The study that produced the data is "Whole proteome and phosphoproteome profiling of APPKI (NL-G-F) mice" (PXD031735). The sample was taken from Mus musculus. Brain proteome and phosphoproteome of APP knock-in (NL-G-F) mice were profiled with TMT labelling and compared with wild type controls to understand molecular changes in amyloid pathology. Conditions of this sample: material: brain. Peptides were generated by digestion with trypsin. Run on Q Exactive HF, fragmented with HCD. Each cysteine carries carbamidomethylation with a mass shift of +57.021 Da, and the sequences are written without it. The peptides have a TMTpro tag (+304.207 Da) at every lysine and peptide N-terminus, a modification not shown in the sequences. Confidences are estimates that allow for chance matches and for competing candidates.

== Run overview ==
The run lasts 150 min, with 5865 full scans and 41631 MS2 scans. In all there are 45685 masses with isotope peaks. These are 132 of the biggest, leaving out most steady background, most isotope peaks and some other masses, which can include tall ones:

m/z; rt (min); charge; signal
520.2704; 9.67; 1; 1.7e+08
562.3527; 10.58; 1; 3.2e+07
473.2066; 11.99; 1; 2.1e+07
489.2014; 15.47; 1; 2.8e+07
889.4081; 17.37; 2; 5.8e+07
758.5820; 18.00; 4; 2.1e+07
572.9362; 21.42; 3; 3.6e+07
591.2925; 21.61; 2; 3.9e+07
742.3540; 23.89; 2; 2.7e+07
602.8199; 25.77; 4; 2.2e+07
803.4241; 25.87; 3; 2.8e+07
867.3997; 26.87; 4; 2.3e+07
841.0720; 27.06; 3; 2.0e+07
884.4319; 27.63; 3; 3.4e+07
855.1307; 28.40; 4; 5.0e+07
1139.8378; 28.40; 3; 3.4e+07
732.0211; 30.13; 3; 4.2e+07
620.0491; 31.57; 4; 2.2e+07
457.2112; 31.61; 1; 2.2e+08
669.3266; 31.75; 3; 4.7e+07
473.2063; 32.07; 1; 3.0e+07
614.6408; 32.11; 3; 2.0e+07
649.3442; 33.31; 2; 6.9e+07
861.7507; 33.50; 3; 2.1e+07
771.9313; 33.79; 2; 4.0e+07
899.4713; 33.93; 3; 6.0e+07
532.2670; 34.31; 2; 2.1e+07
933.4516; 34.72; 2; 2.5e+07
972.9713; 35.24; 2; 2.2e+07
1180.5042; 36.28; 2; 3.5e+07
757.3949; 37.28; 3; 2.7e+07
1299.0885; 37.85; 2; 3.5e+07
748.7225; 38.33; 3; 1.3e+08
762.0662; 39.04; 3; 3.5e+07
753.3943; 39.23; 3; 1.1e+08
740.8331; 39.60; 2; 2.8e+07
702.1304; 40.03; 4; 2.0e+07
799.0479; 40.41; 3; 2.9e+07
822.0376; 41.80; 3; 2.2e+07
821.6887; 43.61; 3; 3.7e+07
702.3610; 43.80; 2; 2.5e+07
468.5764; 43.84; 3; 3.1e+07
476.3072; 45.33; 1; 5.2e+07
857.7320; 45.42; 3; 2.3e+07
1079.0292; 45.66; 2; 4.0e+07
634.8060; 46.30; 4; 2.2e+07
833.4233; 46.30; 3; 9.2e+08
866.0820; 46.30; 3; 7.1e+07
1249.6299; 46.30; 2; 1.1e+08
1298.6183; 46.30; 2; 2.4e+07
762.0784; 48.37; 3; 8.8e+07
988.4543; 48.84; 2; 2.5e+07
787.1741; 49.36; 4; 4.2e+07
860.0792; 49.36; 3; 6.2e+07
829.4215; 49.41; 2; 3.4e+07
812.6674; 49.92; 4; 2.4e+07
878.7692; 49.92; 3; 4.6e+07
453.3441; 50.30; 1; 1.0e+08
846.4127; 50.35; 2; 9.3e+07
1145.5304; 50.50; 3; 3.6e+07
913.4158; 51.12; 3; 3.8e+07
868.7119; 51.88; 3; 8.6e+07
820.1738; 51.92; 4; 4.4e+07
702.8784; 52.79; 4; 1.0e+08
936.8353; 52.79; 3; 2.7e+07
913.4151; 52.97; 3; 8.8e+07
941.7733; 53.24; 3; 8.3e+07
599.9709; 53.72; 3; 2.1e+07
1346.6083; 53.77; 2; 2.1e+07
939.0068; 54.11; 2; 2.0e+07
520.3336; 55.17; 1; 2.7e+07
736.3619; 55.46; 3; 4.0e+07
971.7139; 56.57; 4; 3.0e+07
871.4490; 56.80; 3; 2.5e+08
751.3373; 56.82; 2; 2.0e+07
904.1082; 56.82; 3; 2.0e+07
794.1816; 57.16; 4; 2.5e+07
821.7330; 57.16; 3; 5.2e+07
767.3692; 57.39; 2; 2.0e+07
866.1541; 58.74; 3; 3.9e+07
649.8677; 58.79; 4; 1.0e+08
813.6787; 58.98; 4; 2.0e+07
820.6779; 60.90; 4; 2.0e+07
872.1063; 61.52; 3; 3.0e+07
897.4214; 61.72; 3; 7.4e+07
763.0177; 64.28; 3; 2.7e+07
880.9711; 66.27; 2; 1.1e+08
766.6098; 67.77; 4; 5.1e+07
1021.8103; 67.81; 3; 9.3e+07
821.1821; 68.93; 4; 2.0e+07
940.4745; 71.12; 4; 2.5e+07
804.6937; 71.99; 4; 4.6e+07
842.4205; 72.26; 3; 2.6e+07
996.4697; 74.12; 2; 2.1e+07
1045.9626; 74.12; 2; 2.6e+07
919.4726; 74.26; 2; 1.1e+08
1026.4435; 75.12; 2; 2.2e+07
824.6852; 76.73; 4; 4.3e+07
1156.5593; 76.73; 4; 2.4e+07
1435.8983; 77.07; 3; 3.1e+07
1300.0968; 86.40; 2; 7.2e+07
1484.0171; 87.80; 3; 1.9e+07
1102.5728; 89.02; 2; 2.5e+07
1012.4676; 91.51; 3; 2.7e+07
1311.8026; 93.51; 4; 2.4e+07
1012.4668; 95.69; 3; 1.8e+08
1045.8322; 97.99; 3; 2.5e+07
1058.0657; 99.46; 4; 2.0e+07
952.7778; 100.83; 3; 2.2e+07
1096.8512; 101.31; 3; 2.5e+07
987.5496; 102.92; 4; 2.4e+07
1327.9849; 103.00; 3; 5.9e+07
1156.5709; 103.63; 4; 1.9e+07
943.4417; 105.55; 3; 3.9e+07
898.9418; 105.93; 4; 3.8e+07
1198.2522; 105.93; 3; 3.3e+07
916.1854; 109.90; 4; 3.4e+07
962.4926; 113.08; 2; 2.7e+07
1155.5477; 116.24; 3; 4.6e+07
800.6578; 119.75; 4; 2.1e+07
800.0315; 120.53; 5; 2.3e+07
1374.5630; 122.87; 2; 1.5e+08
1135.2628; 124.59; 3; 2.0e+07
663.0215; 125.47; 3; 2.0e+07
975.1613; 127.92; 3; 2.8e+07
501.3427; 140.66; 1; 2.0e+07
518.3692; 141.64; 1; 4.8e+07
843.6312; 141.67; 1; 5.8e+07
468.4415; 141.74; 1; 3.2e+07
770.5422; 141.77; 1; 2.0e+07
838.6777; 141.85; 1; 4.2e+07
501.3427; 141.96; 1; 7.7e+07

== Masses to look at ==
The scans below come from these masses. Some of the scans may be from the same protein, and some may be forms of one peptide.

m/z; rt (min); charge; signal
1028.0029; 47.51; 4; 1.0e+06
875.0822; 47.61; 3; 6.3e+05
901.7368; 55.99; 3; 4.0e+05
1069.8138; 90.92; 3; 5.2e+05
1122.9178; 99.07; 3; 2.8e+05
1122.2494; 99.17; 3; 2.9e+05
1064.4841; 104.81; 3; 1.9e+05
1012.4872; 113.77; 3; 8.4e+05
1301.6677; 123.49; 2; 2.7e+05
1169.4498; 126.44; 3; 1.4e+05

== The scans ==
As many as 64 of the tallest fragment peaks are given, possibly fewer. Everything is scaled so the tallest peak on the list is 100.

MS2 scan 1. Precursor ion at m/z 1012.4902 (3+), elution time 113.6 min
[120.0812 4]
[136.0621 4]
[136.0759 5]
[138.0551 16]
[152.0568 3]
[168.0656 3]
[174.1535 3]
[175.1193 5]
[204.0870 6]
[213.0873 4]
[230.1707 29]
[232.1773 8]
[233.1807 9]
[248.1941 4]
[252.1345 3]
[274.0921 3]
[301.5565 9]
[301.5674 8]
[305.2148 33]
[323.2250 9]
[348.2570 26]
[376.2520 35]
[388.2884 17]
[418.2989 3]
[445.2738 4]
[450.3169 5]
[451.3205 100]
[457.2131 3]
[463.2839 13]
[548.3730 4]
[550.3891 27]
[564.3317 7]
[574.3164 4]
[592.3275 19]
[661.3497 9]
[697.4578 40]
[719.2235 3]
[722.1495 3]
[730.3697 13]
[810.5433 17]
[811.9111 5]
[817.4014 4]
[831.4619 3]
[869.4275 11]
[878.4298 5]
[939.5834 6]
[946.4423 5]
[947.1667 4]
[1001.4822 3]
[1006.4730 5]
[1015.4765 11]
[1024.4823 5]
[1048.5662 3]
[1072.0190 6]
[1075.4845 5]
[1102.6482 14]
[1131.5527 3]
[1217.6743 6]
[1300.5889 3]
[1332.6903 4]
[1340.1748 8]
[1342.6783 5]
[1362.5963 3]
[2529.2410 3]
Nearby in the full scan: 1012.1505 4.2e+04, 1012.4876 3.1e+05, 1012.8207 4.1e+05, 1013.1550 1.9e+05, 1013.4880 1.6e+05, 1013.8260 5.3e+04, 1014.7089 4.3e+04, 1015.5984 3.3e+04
Interpreted peaks:
mz,ion
120.0812,imm(F)
136.0759,imm(Y)
305.2148,intact tag
348.2570,a1
376.2520,b1
445.2738,b2-18
451.3205,y1
463.2839,b2
550.3891,y2
564.3317,a3
574.3164,b3-18
592.3275,b3
661.3497,b4-98
697.4578,y3
810.5433,y4
939.5834,y5
1006.4730,precursor-18^3+
1102.6482,y6
1217.6743,y7
1332.6903,y8
Candidate: ASES(+79.97)S(+79.97)SEEKDDYEIFVK
Conf.: tentative, 45%
Also possible: ASES(+79.97)SS(+79.97)EEKDDYEIFVK - speculative, 35%; ASESS(+79.97)S(+79.97)EEKDDYEIFVK - speculative, 15%
The site of the modification is ambiguous.
From: Protein SON (Son, Q9QX47)

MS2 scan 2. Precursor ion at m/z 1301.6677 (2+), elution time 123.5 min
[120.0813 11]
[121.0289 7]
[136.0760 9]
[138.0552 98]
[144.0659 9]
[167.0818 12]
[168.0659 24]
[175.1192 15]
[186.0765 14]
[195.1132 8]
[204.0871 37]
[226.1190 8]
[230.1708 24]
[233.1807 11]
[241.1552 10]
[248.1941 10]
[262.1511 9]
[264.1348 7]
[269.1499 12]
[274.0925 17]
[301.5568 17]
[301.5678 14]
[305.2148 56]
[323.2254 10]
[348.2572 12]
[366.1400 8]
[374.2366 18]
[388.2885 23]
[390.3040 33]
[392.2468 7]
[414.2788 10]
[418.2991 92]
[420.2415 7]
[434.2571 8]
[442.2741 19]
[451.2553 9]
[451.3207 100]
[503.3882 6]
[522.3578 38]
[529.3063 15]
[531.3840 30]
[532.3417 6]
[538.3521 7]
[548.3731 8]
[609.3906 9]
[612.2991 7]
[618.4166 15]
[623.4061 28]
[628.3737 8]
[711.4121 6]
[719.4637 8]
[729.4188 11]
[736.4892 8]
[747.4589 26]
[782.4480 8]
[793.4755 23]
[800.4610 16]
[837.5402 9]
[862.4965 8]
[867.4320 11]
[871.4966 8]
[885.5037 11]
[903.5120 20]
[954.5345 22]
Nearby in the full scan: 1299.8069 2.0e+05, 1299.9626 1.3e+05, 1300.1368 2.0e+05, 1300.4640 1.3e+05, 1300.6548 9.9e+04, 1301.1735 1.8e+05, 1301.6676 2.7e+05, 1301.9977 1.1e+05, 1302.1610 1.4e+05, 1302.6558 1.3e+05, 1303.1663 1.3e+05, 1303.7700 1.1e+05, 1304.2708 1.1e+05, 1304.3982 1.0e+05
Interpreted peaks:
mz,ion
120.0813,imm(F)
305.2148,intact tag
390.3040,a1
418.2991,b1
451.3207,y1
503.3882,a2
522.3578,y2
531.3840,b2
618.4166,b3
623.4061,y3
719.4637,y4-17
736.4892,y4
747.4589,b4
837.5402,y5
903.5120,b6-98
Candidate: LISESS(+79.97)PM(+15.99)NEFETLTAK isolated at M+1
Conf.: fair, 65%
Also possible: LISES(+79.97)SPM(+15.99)NEFETLTAK isolated at M+1 - speculative, 25%
The site of the modification is ambiguous.
From: Kinesin-like protein KIF21A (Kif21a, Q9QXL2)

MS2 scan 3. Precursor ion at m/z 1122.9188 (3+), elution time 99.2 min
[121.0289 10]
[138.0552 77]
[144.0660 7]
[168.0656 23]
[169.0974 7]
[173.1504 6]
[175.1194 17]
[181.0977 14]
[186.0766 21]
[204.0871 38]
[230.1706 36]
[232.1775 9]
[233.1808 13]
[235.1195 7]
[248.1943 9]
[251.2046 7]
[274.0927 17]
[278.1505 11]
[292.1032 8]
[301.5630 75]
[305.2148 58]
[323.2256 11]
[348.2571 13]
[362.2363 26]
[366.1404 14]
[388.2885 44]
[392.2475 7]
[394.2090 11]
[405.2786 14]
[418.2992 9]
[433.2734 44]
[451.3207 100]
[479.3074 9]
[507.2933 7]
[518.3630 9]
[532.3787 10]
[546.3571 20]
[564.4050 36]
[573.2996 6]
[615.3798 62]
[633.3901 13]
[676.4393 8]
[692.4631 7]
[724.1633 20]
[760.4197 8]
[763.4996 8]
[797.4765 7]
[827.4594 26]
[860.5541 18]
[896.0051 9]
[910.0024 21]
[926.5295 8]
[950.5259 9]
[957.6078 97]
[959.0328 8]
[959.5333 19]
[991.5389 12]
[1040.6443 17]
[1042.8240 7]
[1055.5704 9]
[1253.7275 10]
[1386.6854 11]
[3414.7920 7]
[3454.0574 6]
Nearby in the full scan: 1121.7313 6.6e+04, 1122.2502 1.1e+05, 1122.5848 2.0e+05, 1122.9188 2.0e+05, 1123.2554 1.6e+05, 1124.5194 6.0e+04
Interpreted peaks:
mz,ion
169.0974,int(PA)
305.2148,intact tag
362.2363,b1
394.2090,int(PPAQ)
405.2786,a2
433.2734,b2
451.3207,y1
479.3074,y6^2+
507.2933,int(PPAQL)
518.3630,a3
532.3787,int(KV)
546.3571,b3
564.4050,y2
615.3798,b4-98
692.4631,y3
763.4996,y4
827.4594,b6-98
860.5541,y5
926.5295,b7-98
957.6078,y6
959.0328,b13-98^2+
959.5333,b13-98^2+ M+1
1040.6443,y7-98
1055.5704,b8-98
Candidate: GAIS(+79.97)PDVESQDKVPDT(+79.97)PPAQLK isolated at M+2
Conf.: good, 95%
From: FH1/FH2 domain-containing protein 3 (Fhod3, Q76LL6)

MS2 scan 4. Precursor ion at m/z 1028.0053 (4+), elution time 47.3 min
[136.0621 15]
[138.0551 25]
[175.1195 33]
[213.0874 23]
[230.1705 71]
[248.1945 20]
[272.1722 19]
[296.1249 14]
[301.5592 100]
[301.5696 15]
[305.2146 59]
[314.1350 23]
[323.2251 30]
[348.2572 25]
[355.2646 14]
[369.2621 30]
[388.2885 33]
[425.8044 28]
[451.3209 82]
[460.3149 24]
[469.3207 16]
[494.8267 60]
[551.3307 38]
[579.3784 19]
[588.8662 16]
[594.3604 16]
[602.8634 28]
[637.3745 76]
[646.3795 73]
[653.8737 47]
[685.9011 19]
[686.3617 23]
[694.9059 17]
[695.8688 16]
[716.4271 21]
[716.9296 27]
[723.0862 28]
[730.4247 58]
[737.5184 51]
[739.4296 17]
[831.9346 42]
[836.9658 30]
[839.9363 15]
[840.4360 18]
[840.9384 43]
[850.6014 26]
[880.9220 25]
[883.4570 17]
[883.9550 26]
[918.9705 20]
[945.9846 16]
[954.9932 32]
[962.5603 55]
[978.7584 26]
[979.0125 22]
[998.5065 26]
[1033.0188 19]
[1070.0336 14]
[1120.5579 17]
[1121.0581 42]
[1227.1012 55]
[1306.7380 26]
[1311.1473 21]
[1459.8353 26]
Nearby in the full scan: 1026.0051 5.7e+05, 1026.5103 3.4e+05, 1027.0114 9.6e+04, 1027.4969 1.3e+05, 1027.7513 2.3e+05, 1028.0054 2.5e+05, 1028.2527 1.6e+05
Interpreted peaks:
mz,ion
296.1249,int(PDT-18)
305.2146,intact tag
314.1350,int(PDT)
369.2621,b1^2+
425.8044,b2^2+
451.3209,y1
460.3149,b3-18^2+
469.3207,b3^2+
579.3784,y2
653.8737,y9^2+
737.5184,b1
839.9363,y13^2+
840.4360,y13^2+ M+1
840.9384,y13^2+ M+2
850.6014,b2
883.4570,y14^2+
883.9550,y14^2+ M+1
918.9705,y15^2+
945.9846,y16-17^2+
962.5603,y6
1033.0188,y18-17^2+
1070.0336,y19^2+
1120.5579,y20^2+
1121.0581,y20^2+ M+1
1306.7380,y9
Candidate: KLSSS(+79.97)ES(+79.97)PAPDTGSSAASGEADTSRPGTQQK isolated at M+2
Conf.: speculative, 25%
Also possible: KLSS(+79.97)SES(+79.97)PAPDTGSSAASGEADTSRPGTQQK isolated at M+2 - speculative, 20%; KLS(+79.97)SSES(+79.97)PAPDTGSSAASGEADTSRPGTQQK isolated at M+2 - speculative, 15%; KLSSSES(+79.97)PAPDT(+79.97)GSSAASGEADTSRPGTQQK isolated at M+2 - speculative, 10%; something else - speculative, 30%
The site of the modification is ambiguous.
From: Kinesin-like protein KIF21A (Kif21a, Q9QXL2), if the peptide is right

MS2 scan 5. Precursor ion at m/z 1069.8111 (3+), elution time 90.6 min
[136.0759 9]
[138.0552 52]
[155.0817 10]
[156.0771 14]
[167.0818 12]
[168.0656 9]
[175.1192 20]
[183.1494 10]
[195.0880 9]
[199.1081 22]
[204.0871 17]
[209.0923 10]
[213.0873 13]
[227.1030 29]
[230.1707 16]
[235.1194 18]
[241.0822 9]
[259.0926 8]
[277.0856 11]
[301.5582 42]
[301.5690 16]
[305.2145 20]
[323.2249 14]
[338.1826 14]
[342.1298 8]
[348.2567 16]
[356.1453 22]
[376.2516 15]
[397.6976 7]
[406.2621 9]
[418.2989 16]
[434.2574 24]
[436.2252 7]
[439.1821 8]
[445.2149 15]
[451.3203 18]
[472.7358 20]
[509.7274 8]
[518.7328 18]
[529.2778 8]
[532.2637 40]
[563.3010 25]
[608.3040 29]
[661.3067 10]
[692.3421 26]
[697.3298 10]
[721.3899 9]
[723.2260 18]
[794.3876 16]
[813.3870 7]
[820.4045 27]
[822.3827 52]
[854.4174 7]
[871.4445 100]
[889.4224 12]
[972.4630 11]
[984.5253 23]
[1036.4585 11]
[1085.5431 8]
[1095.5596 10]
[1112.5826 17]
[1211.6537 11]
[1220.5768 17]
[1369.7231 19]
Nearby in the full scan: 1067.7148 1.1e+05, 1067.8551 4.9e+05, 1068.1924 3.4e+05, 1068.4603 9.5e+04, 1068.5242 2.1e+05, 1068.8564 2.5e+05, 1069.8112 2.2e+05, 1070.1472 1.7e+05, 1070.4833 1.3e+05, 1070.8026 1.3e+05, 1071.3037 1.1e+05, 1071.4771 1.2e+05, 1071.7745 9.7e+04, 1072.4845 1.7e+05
Interpreted peaks:
mz,ion
136.0759,imm(Y)
175.1192,y1
305.2145,intact tag
338.1826,y2
406.2621,a1
434.2574,b1
436.2252,y7^2+
532.2637,y4
563.3010,b2
661.3067,y5
692.3421,b3
697.3298,int(PLEGHY)
820.4045,b4
854.4174,y7-17
871.4445,y7
889.4224,b5-98
984.5253,y8
1036.4585,b6-98
1095.5596,y9-17
1112.5826,y9
1211.6537,y10
1220.5768,b8-98
1369.7231,y12
Candidate: EEEQS(+79.97)M(+15.99)LAM(+15.99)EDEGTVQLPLEGHYR
Conf.: firm, 99%
From: Sodium-driven chloride bicarbonate exchanger (Slc4a10, Q5DTL9)

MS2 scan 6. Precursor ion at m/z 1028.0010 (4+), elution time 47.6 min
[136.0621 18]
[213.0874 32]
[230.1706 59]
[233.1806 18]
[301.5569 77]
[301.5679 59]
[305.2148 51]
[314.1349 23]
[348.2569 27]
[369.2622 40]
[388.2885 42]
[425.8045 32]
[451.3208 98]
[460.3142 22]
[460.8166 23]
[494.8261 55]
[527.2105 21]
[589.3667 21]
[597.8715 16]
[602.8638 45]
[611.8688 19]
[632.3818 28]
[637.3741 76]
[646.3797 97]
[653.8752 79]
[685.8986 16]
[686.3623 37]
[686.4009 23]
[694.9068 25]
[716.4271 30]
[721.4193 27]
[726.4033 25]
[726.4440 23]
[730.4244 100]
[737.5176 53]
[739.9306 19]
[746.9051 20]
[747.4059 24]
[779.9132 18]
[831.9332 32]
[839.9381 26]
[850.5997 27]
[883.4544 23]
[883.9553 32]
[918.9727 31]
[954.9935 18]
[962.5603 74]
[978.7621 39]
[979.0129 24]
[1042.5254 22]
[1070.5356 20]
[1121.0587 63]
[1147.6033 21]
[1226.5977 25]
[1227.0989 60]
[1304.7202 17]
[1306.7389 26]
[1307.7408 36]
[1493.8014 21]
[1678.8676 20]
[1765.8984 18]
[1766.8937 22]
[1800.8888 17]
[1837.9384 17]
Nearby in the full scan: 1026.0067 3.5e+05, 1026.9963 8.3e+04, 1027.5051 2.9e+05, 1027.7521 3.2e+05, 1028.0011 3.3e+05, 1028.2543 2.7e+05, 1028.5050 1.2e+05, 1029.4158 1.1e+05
Interpreted peaks:
mz,ion
305.2148,intact tag
314.1349,int(PDT)
369.2622,b1^2+
425.8045,b2^2+
451.3208,y1
460.3142,b3-98^2+
460.8166,b3-98^2+ M+1
611.8688,b6-98^2+
653.8752,y9^2+
737.5176,b1
746.9051,y11^2+
747.4059,y11^2+ M+1
839.9381,y13^2+
850.5997,b2
883.4544,y14^2+
883.9553,y14^2+ M+1
918.9727,y15^2+
962.5603,y6
1226.5977,y22^2+
1227.0989,y22^2+ M+1
1306.7389,y9
1307.7408,y9 M+1
1678.8676,y13
1765.8984,y14
1766.8937,y14 M+1
Candidate: KLS(+79.97)SSES(+79.97)PAPDTGSSAASGEADTSRPGTQQK isolated at M+2
Conf.: tentative, 55%
Also possible: KLSS(+79.97)SES(+79.97)PAPDTGSSAASGEADTSRPGTQQK isolated at M+2 - speculative, 15%; KLSSS(+79.97)ES(+79.97)PAPDTGSSAASGEADTSRPGTQQK isolated at M+2 - speculative, 10%; something else - speculative, 20%
The site of the modification is ambiguous.
From: Kinesin-like protein KIF21A (Kif21a, Q9QXL2), if the peptide is right

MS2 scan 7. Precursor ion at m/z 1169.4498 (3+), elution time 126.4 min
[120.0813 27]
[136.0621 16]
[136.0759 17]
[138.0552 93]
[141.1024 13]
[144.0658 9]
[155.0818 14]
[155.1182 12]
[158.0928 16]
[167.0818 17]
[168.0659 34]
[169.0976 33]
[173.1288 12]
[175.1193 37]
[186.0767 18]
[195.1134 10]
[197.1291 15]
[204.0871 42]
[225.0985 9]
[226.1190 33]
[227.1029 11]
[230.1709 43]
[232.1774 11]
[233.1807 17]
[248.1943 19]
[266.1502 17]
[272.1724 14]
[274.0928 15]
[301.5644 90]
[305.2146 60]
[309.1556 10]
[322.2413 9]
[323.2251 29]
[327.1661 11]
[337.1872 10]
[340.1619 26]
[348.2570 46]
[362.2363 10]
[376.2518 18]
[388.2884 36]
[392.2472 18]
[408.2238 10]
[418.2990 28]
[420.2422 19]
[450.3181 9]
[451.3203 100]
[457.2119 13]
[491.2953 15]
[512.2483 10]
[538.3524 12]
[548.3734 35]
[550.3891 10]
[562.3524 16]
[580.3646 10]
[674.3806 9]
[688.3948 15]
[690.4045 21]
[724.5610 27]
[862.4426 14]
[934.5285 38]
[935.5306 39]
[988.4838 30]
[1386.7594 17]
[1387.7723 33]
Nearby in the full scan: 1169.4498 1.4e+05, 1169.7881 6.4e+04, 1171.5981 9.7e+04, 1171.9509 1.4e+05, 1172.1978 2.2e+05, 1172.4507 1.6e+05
Interpreted peaks: nothing assigned
Candidate: none found

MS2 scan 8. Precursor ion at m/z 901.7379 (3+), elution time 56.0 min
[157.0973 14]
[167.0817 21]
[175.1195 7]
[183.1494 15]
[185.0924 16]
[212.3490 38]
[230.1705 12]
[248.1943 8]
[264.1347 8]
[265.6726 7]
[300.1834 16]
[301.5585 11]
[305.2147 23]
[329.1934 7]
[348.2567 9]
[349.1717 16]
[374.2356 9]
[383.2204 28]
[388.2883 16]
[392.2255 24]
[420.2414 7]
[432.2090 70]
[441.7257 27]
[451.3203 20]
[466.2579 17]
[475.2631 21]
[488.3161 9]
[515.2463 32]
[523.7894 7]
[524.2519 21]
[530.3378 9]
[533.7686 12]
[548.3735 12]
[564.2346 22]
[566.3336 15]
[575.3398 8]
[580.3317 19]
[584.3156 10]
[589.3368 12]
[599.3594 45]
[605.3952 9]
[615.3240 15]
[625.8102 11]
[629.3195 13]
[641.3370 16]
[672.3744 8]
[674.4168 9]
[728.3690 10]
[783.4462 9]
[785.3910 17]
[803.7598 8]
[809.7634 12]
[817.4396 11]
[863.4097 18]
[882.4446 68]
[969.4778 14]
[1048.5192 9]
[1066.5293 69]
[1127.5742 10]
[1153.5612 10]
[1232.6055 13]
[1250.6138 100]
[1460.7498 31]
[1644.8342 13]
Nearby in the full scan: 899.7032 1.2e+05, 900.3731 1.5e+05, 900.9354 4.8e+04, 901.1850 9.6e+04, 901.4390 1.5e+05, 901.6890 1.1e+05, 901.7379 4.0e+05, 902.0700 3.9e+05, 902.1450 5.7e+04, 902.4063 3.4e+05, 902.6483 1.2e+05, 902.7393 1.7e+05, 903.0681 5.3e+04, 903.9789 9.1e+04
Interpreted peaks:
mz,ion
175.1195,y1
265.6726,b2-98^2+
305.2147,intact tag
329.1934,y3
349.1717,b3-98^2+
441.7257,y10^2+
530.3378,b2-98
533.7686,y12^2+
584.3156,y6
625.8102,y14^2+
641.3370,y7
728.3690,y8
785.3910,y9
882.4446,y10
969.4778,y11
1048.5192,y12-18
1066.5293,y12
1153.5612,y13
1232.6055,y14-18
1250.6138,y14
1460.7498,y16
1644.8342,y18
Candidate: S(+79.97)RS(+79.97)PS(+79.97)PSPLPSPSPGSGPSAGPR
Conf.: good, 85%
Also possible: S(+79.97)RS(+79.97)PSPS(+79.97)PLPSPSPGSGPSAGPR - speculative, 15%
The site of the modification is ambiguous.
From: SH3 and multiple ankyrin repeat domains protein 3 (Shank3, Q4ACU6)

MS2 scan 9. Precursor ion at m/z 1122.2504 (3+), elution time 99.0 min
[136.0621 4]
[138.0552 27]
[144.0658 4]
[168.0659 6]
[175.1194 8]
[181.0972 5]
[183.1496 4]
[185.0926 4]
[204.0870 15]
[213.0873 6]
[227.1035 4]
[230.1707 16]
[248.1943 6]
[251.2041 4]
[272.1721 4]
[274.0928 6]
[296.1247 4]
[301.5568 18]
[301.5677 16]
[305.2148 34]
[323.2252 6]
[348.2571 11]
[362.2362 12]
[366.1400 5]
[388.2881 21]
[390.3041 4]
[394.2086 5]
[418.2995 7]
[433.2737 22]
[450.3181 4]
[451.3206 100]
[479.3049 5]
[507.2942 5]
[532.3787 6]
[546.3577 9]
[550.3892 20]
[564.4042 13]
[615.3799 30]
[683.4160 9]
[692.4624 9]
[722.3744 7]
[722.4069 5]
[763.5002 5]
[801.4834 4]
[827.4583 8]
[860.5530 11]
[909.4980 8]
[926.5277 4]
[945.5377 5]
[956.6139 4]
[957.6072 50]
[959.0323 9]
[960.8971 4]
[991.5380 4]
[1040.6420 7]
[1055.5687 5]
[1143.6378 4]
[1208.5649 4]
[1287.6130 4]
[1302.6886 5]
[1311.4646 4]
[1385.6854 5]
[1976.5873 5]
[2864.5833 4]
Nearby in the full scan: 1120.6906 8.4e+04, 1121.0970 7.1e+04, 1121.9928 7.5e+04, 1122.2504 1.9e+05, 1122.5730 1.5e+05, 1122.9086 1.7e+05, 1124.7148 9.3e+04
Interpreted peaks:
mz,ion
185.0926,int(PD-28)
213.0873,int(PD)
305.2148,intact tag
362.2362,b1
394.2086,int(PPAQ)
433.2737,b2
451.3206,y1
479.3049,y6^2+
507.2942,int(PPAQL)
532.3787,int(KV)
546.3577,b3
564.4042,y2
615.3799,b4-98
692.4624,y3
763.5002,y4
827.4583,b6-98
860.5530,y5
909.4980,b12-98^2+
926.5277,b7-98
957.6072,y6
959.0323,b13-98^2+
1040.6420,y7-98
1055.5687,b8-98
1385.6854,b11-98
Candidate: GAIS(+79.97)PDVESQDKVPDT(+79.97)PPAQLK
Conf.: firm, 99%
From: FH1/FH2 domain-containing protein 3 (Fhod3, Q76LL6)

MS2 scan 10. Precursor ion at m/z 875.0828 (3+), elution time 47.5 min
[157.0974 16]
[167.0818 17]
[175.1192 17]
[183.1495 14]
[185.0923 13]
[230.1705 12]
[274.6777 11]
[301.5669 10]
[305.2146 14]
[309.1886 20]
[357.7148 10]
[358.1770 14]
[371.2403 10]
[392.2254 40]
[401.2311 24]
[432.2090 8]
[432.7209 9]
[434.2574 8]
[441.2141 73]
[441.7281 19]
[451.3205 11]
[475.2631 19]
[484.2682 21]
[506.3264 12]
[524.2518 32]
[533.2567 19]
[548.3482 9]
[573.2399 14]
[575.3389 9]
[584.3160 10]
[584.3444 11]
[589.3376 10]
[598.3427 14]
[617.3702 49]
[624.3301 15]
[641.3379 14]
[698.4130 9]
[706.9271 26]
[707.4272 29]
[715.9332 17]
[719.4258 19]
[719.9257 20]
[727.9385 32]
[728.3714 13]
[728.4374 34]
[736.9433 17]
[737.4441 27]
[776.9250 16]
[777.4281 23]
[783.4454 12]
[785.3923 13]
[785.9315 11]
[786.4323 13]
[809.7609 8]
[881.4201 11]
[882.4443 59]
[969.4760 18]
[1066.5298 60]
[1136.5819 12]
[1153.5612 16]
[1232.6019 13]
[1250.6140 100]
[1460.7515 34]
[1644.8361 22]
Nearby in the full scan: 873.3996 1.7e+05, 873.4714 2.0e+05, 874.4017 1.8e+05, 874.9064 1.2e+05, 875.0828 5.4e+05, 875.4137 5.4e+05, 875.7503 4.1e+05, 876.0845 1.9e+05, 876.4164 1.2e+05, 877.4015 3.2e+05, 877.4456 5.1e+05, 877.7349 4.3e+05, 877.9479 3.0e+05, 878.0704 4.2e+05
Compared with scan 8, this peptide measures about 79.97 Da lighter. Shared peaks include scan 8's y10, y10^2+, y11, y12, y13, y14, y16 and y18.
Interpreted peaks:
mz,ion
157.0974,int(PS-28)
167.0818,int(PS-18)
175.1192,y1
185.0923,int(PS)
274.6777,b2^2+
305.2146,intact tag
309.1886,b3-98^2+
357.7148,b4-98^2+
358.1770,b3^2+
432.7209,y10-18^2+
441.2141,b5-98^2+
441.7281,y10^2+
533.2567,b7-98^2+
548.3482,b2
573.2399,b7-18^2+
584.3160,y6
617.3702,b3-98
641.3379,y7
728.3714,y8
785.3923,y9
881.4201,b5-98
882.4443,y10
969.4760,y11
1066.5298,y12
1153.5612,y13
1232.6019,y14-18
1250.6140,y14
1460.7515,y16
1644.8361,y18
Candidate: SRS(+79.97)PS(+79.97)PSPLPSPSPGSGPSAGPR
Conf.: good, 95%
From: SH3 and multiple ankyrin repeat domains protein 3 (Shank3, Q4ACU6)

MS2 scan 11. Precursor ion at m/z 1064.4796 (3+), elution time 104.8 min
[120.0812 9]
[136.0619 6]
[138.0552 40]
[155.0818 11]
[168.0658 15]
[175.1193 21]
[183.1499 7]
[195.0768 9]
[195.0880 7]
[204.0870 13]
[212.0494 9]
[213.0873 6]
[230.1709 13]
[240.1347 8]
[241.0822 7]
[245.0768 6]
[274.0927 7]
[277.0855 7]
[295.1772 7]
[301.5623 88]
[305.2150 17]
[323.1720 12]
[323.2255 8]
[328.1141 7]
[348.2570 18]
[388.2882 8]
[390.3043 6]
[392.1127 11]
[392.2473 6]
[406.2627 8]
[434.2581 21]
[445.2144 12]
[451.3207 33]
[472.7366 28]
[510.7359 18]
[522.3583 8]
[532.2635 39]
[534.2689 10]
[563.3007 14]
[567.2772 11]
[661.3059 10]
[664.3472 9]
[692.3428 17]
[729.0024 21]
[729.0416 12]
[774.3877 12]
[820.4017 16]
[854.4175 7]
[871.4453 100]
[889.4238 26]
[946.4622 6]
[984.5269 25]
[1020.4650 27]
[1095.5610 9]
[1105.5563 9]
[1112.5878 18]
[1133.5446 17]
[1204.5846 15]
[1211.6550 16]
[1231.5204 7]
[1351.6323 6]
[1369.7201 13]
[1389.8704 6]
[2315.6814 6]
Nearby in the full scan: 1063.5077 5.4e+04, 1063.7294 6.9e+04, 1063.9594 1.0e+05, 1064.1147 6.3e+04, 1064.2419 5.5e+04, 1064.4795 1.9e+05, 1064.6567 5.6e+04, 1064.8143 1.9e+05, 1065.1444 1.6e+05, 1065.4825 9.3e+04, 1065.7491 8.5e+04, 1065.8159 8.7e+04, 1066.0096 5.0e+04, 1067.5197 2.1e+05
Relative to scan 5, the neutral mass is about 15.99 Da lighter. Shared peaks include scan 5's y1, y4, y5, y7, y8, y9, y10 and y12.
Interpreted peaks:
mz,ion
175.1193,y1
195.0880,int(GH)
245.0768,int(ED)
277.0855,int(M(+15.99)E)
305.2150,intact tag
392.1127,int(M(+15.99)ED)
406.2627,a1
434.2581,b1
532.2635,y4
534.2689,int(PLEGH)
563.3007,b2
661.3059,y5
664.3472,a3
692.3428,b3
774.3877,y6
820.4017,b4
854.4175,y7-17
871.4453,y7
889.4238,b5-98
984.5269,y8
1020.4650,b6-98
1095.5610,y9-17
1112.5878,y9
1133.5446,b7-98
1204.5846,b8-98
1211.6550,y10
1231.5204,b7
1351.6323,b9-98
1369.7201,y12
Candidate: EEEQS(+79.97)MLAM(+15.99)EDEGTVQLPLEGHYR
Conf.: firm, 99%
From: Sodium-driven chloride bicarbonate exchanger (Slc4a10, Q5DTL9)

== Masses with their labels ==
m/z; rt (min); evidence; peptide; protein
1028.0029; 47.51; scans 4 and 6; KLS(+79.97)SSES(+79.97)PAPDTGSSAASGEADTSRPGTQQK isolated at M+2 (uncertain); Kif21a, if the peptide is right
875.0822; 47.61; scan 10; SRS(+79.97)PS(+79.97)PSPLPSPSPGSGPSAGPR; Shank3
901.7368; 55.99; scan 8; S(+79.97)RS(+79.97)PS(+79.97)PSPLPSPSPGSGPSAGPR (site uncertain); Shank3
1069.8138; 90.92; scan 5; EEEQS(+79.97)M(+15.99)LAM(+15.99)EDEGTVQLPLEGHYR; Slc4a10
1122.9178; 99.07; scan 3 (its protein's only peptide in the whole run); GAIS(+79.97)PDVESQDKVPDT(+79.97)PPAQLK isolated at M+2; Fhod3 (rests on one peptide)
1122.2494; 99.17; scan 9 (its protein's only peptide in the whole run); GAIS(+79.97)PDVESQDKVPDT(+79.97)PPAQLK; Fhod3 (rests on one peptide)
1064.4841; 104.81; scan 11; EEEQS(+79.97)MLAM(+15.99)EDEGTVQLPLEGHYR; Slc4a10
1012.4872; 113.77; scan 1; ASES(+79.97)S(+79.97)SEEKDDYEIFVK (site uncertain); Son
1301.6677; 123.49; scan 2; LISESS(+79.97)PM(+15.99)NEFETLTAK isolated at M+1 (site uncertain); Kif21a
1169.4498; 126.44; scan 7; not assigned; -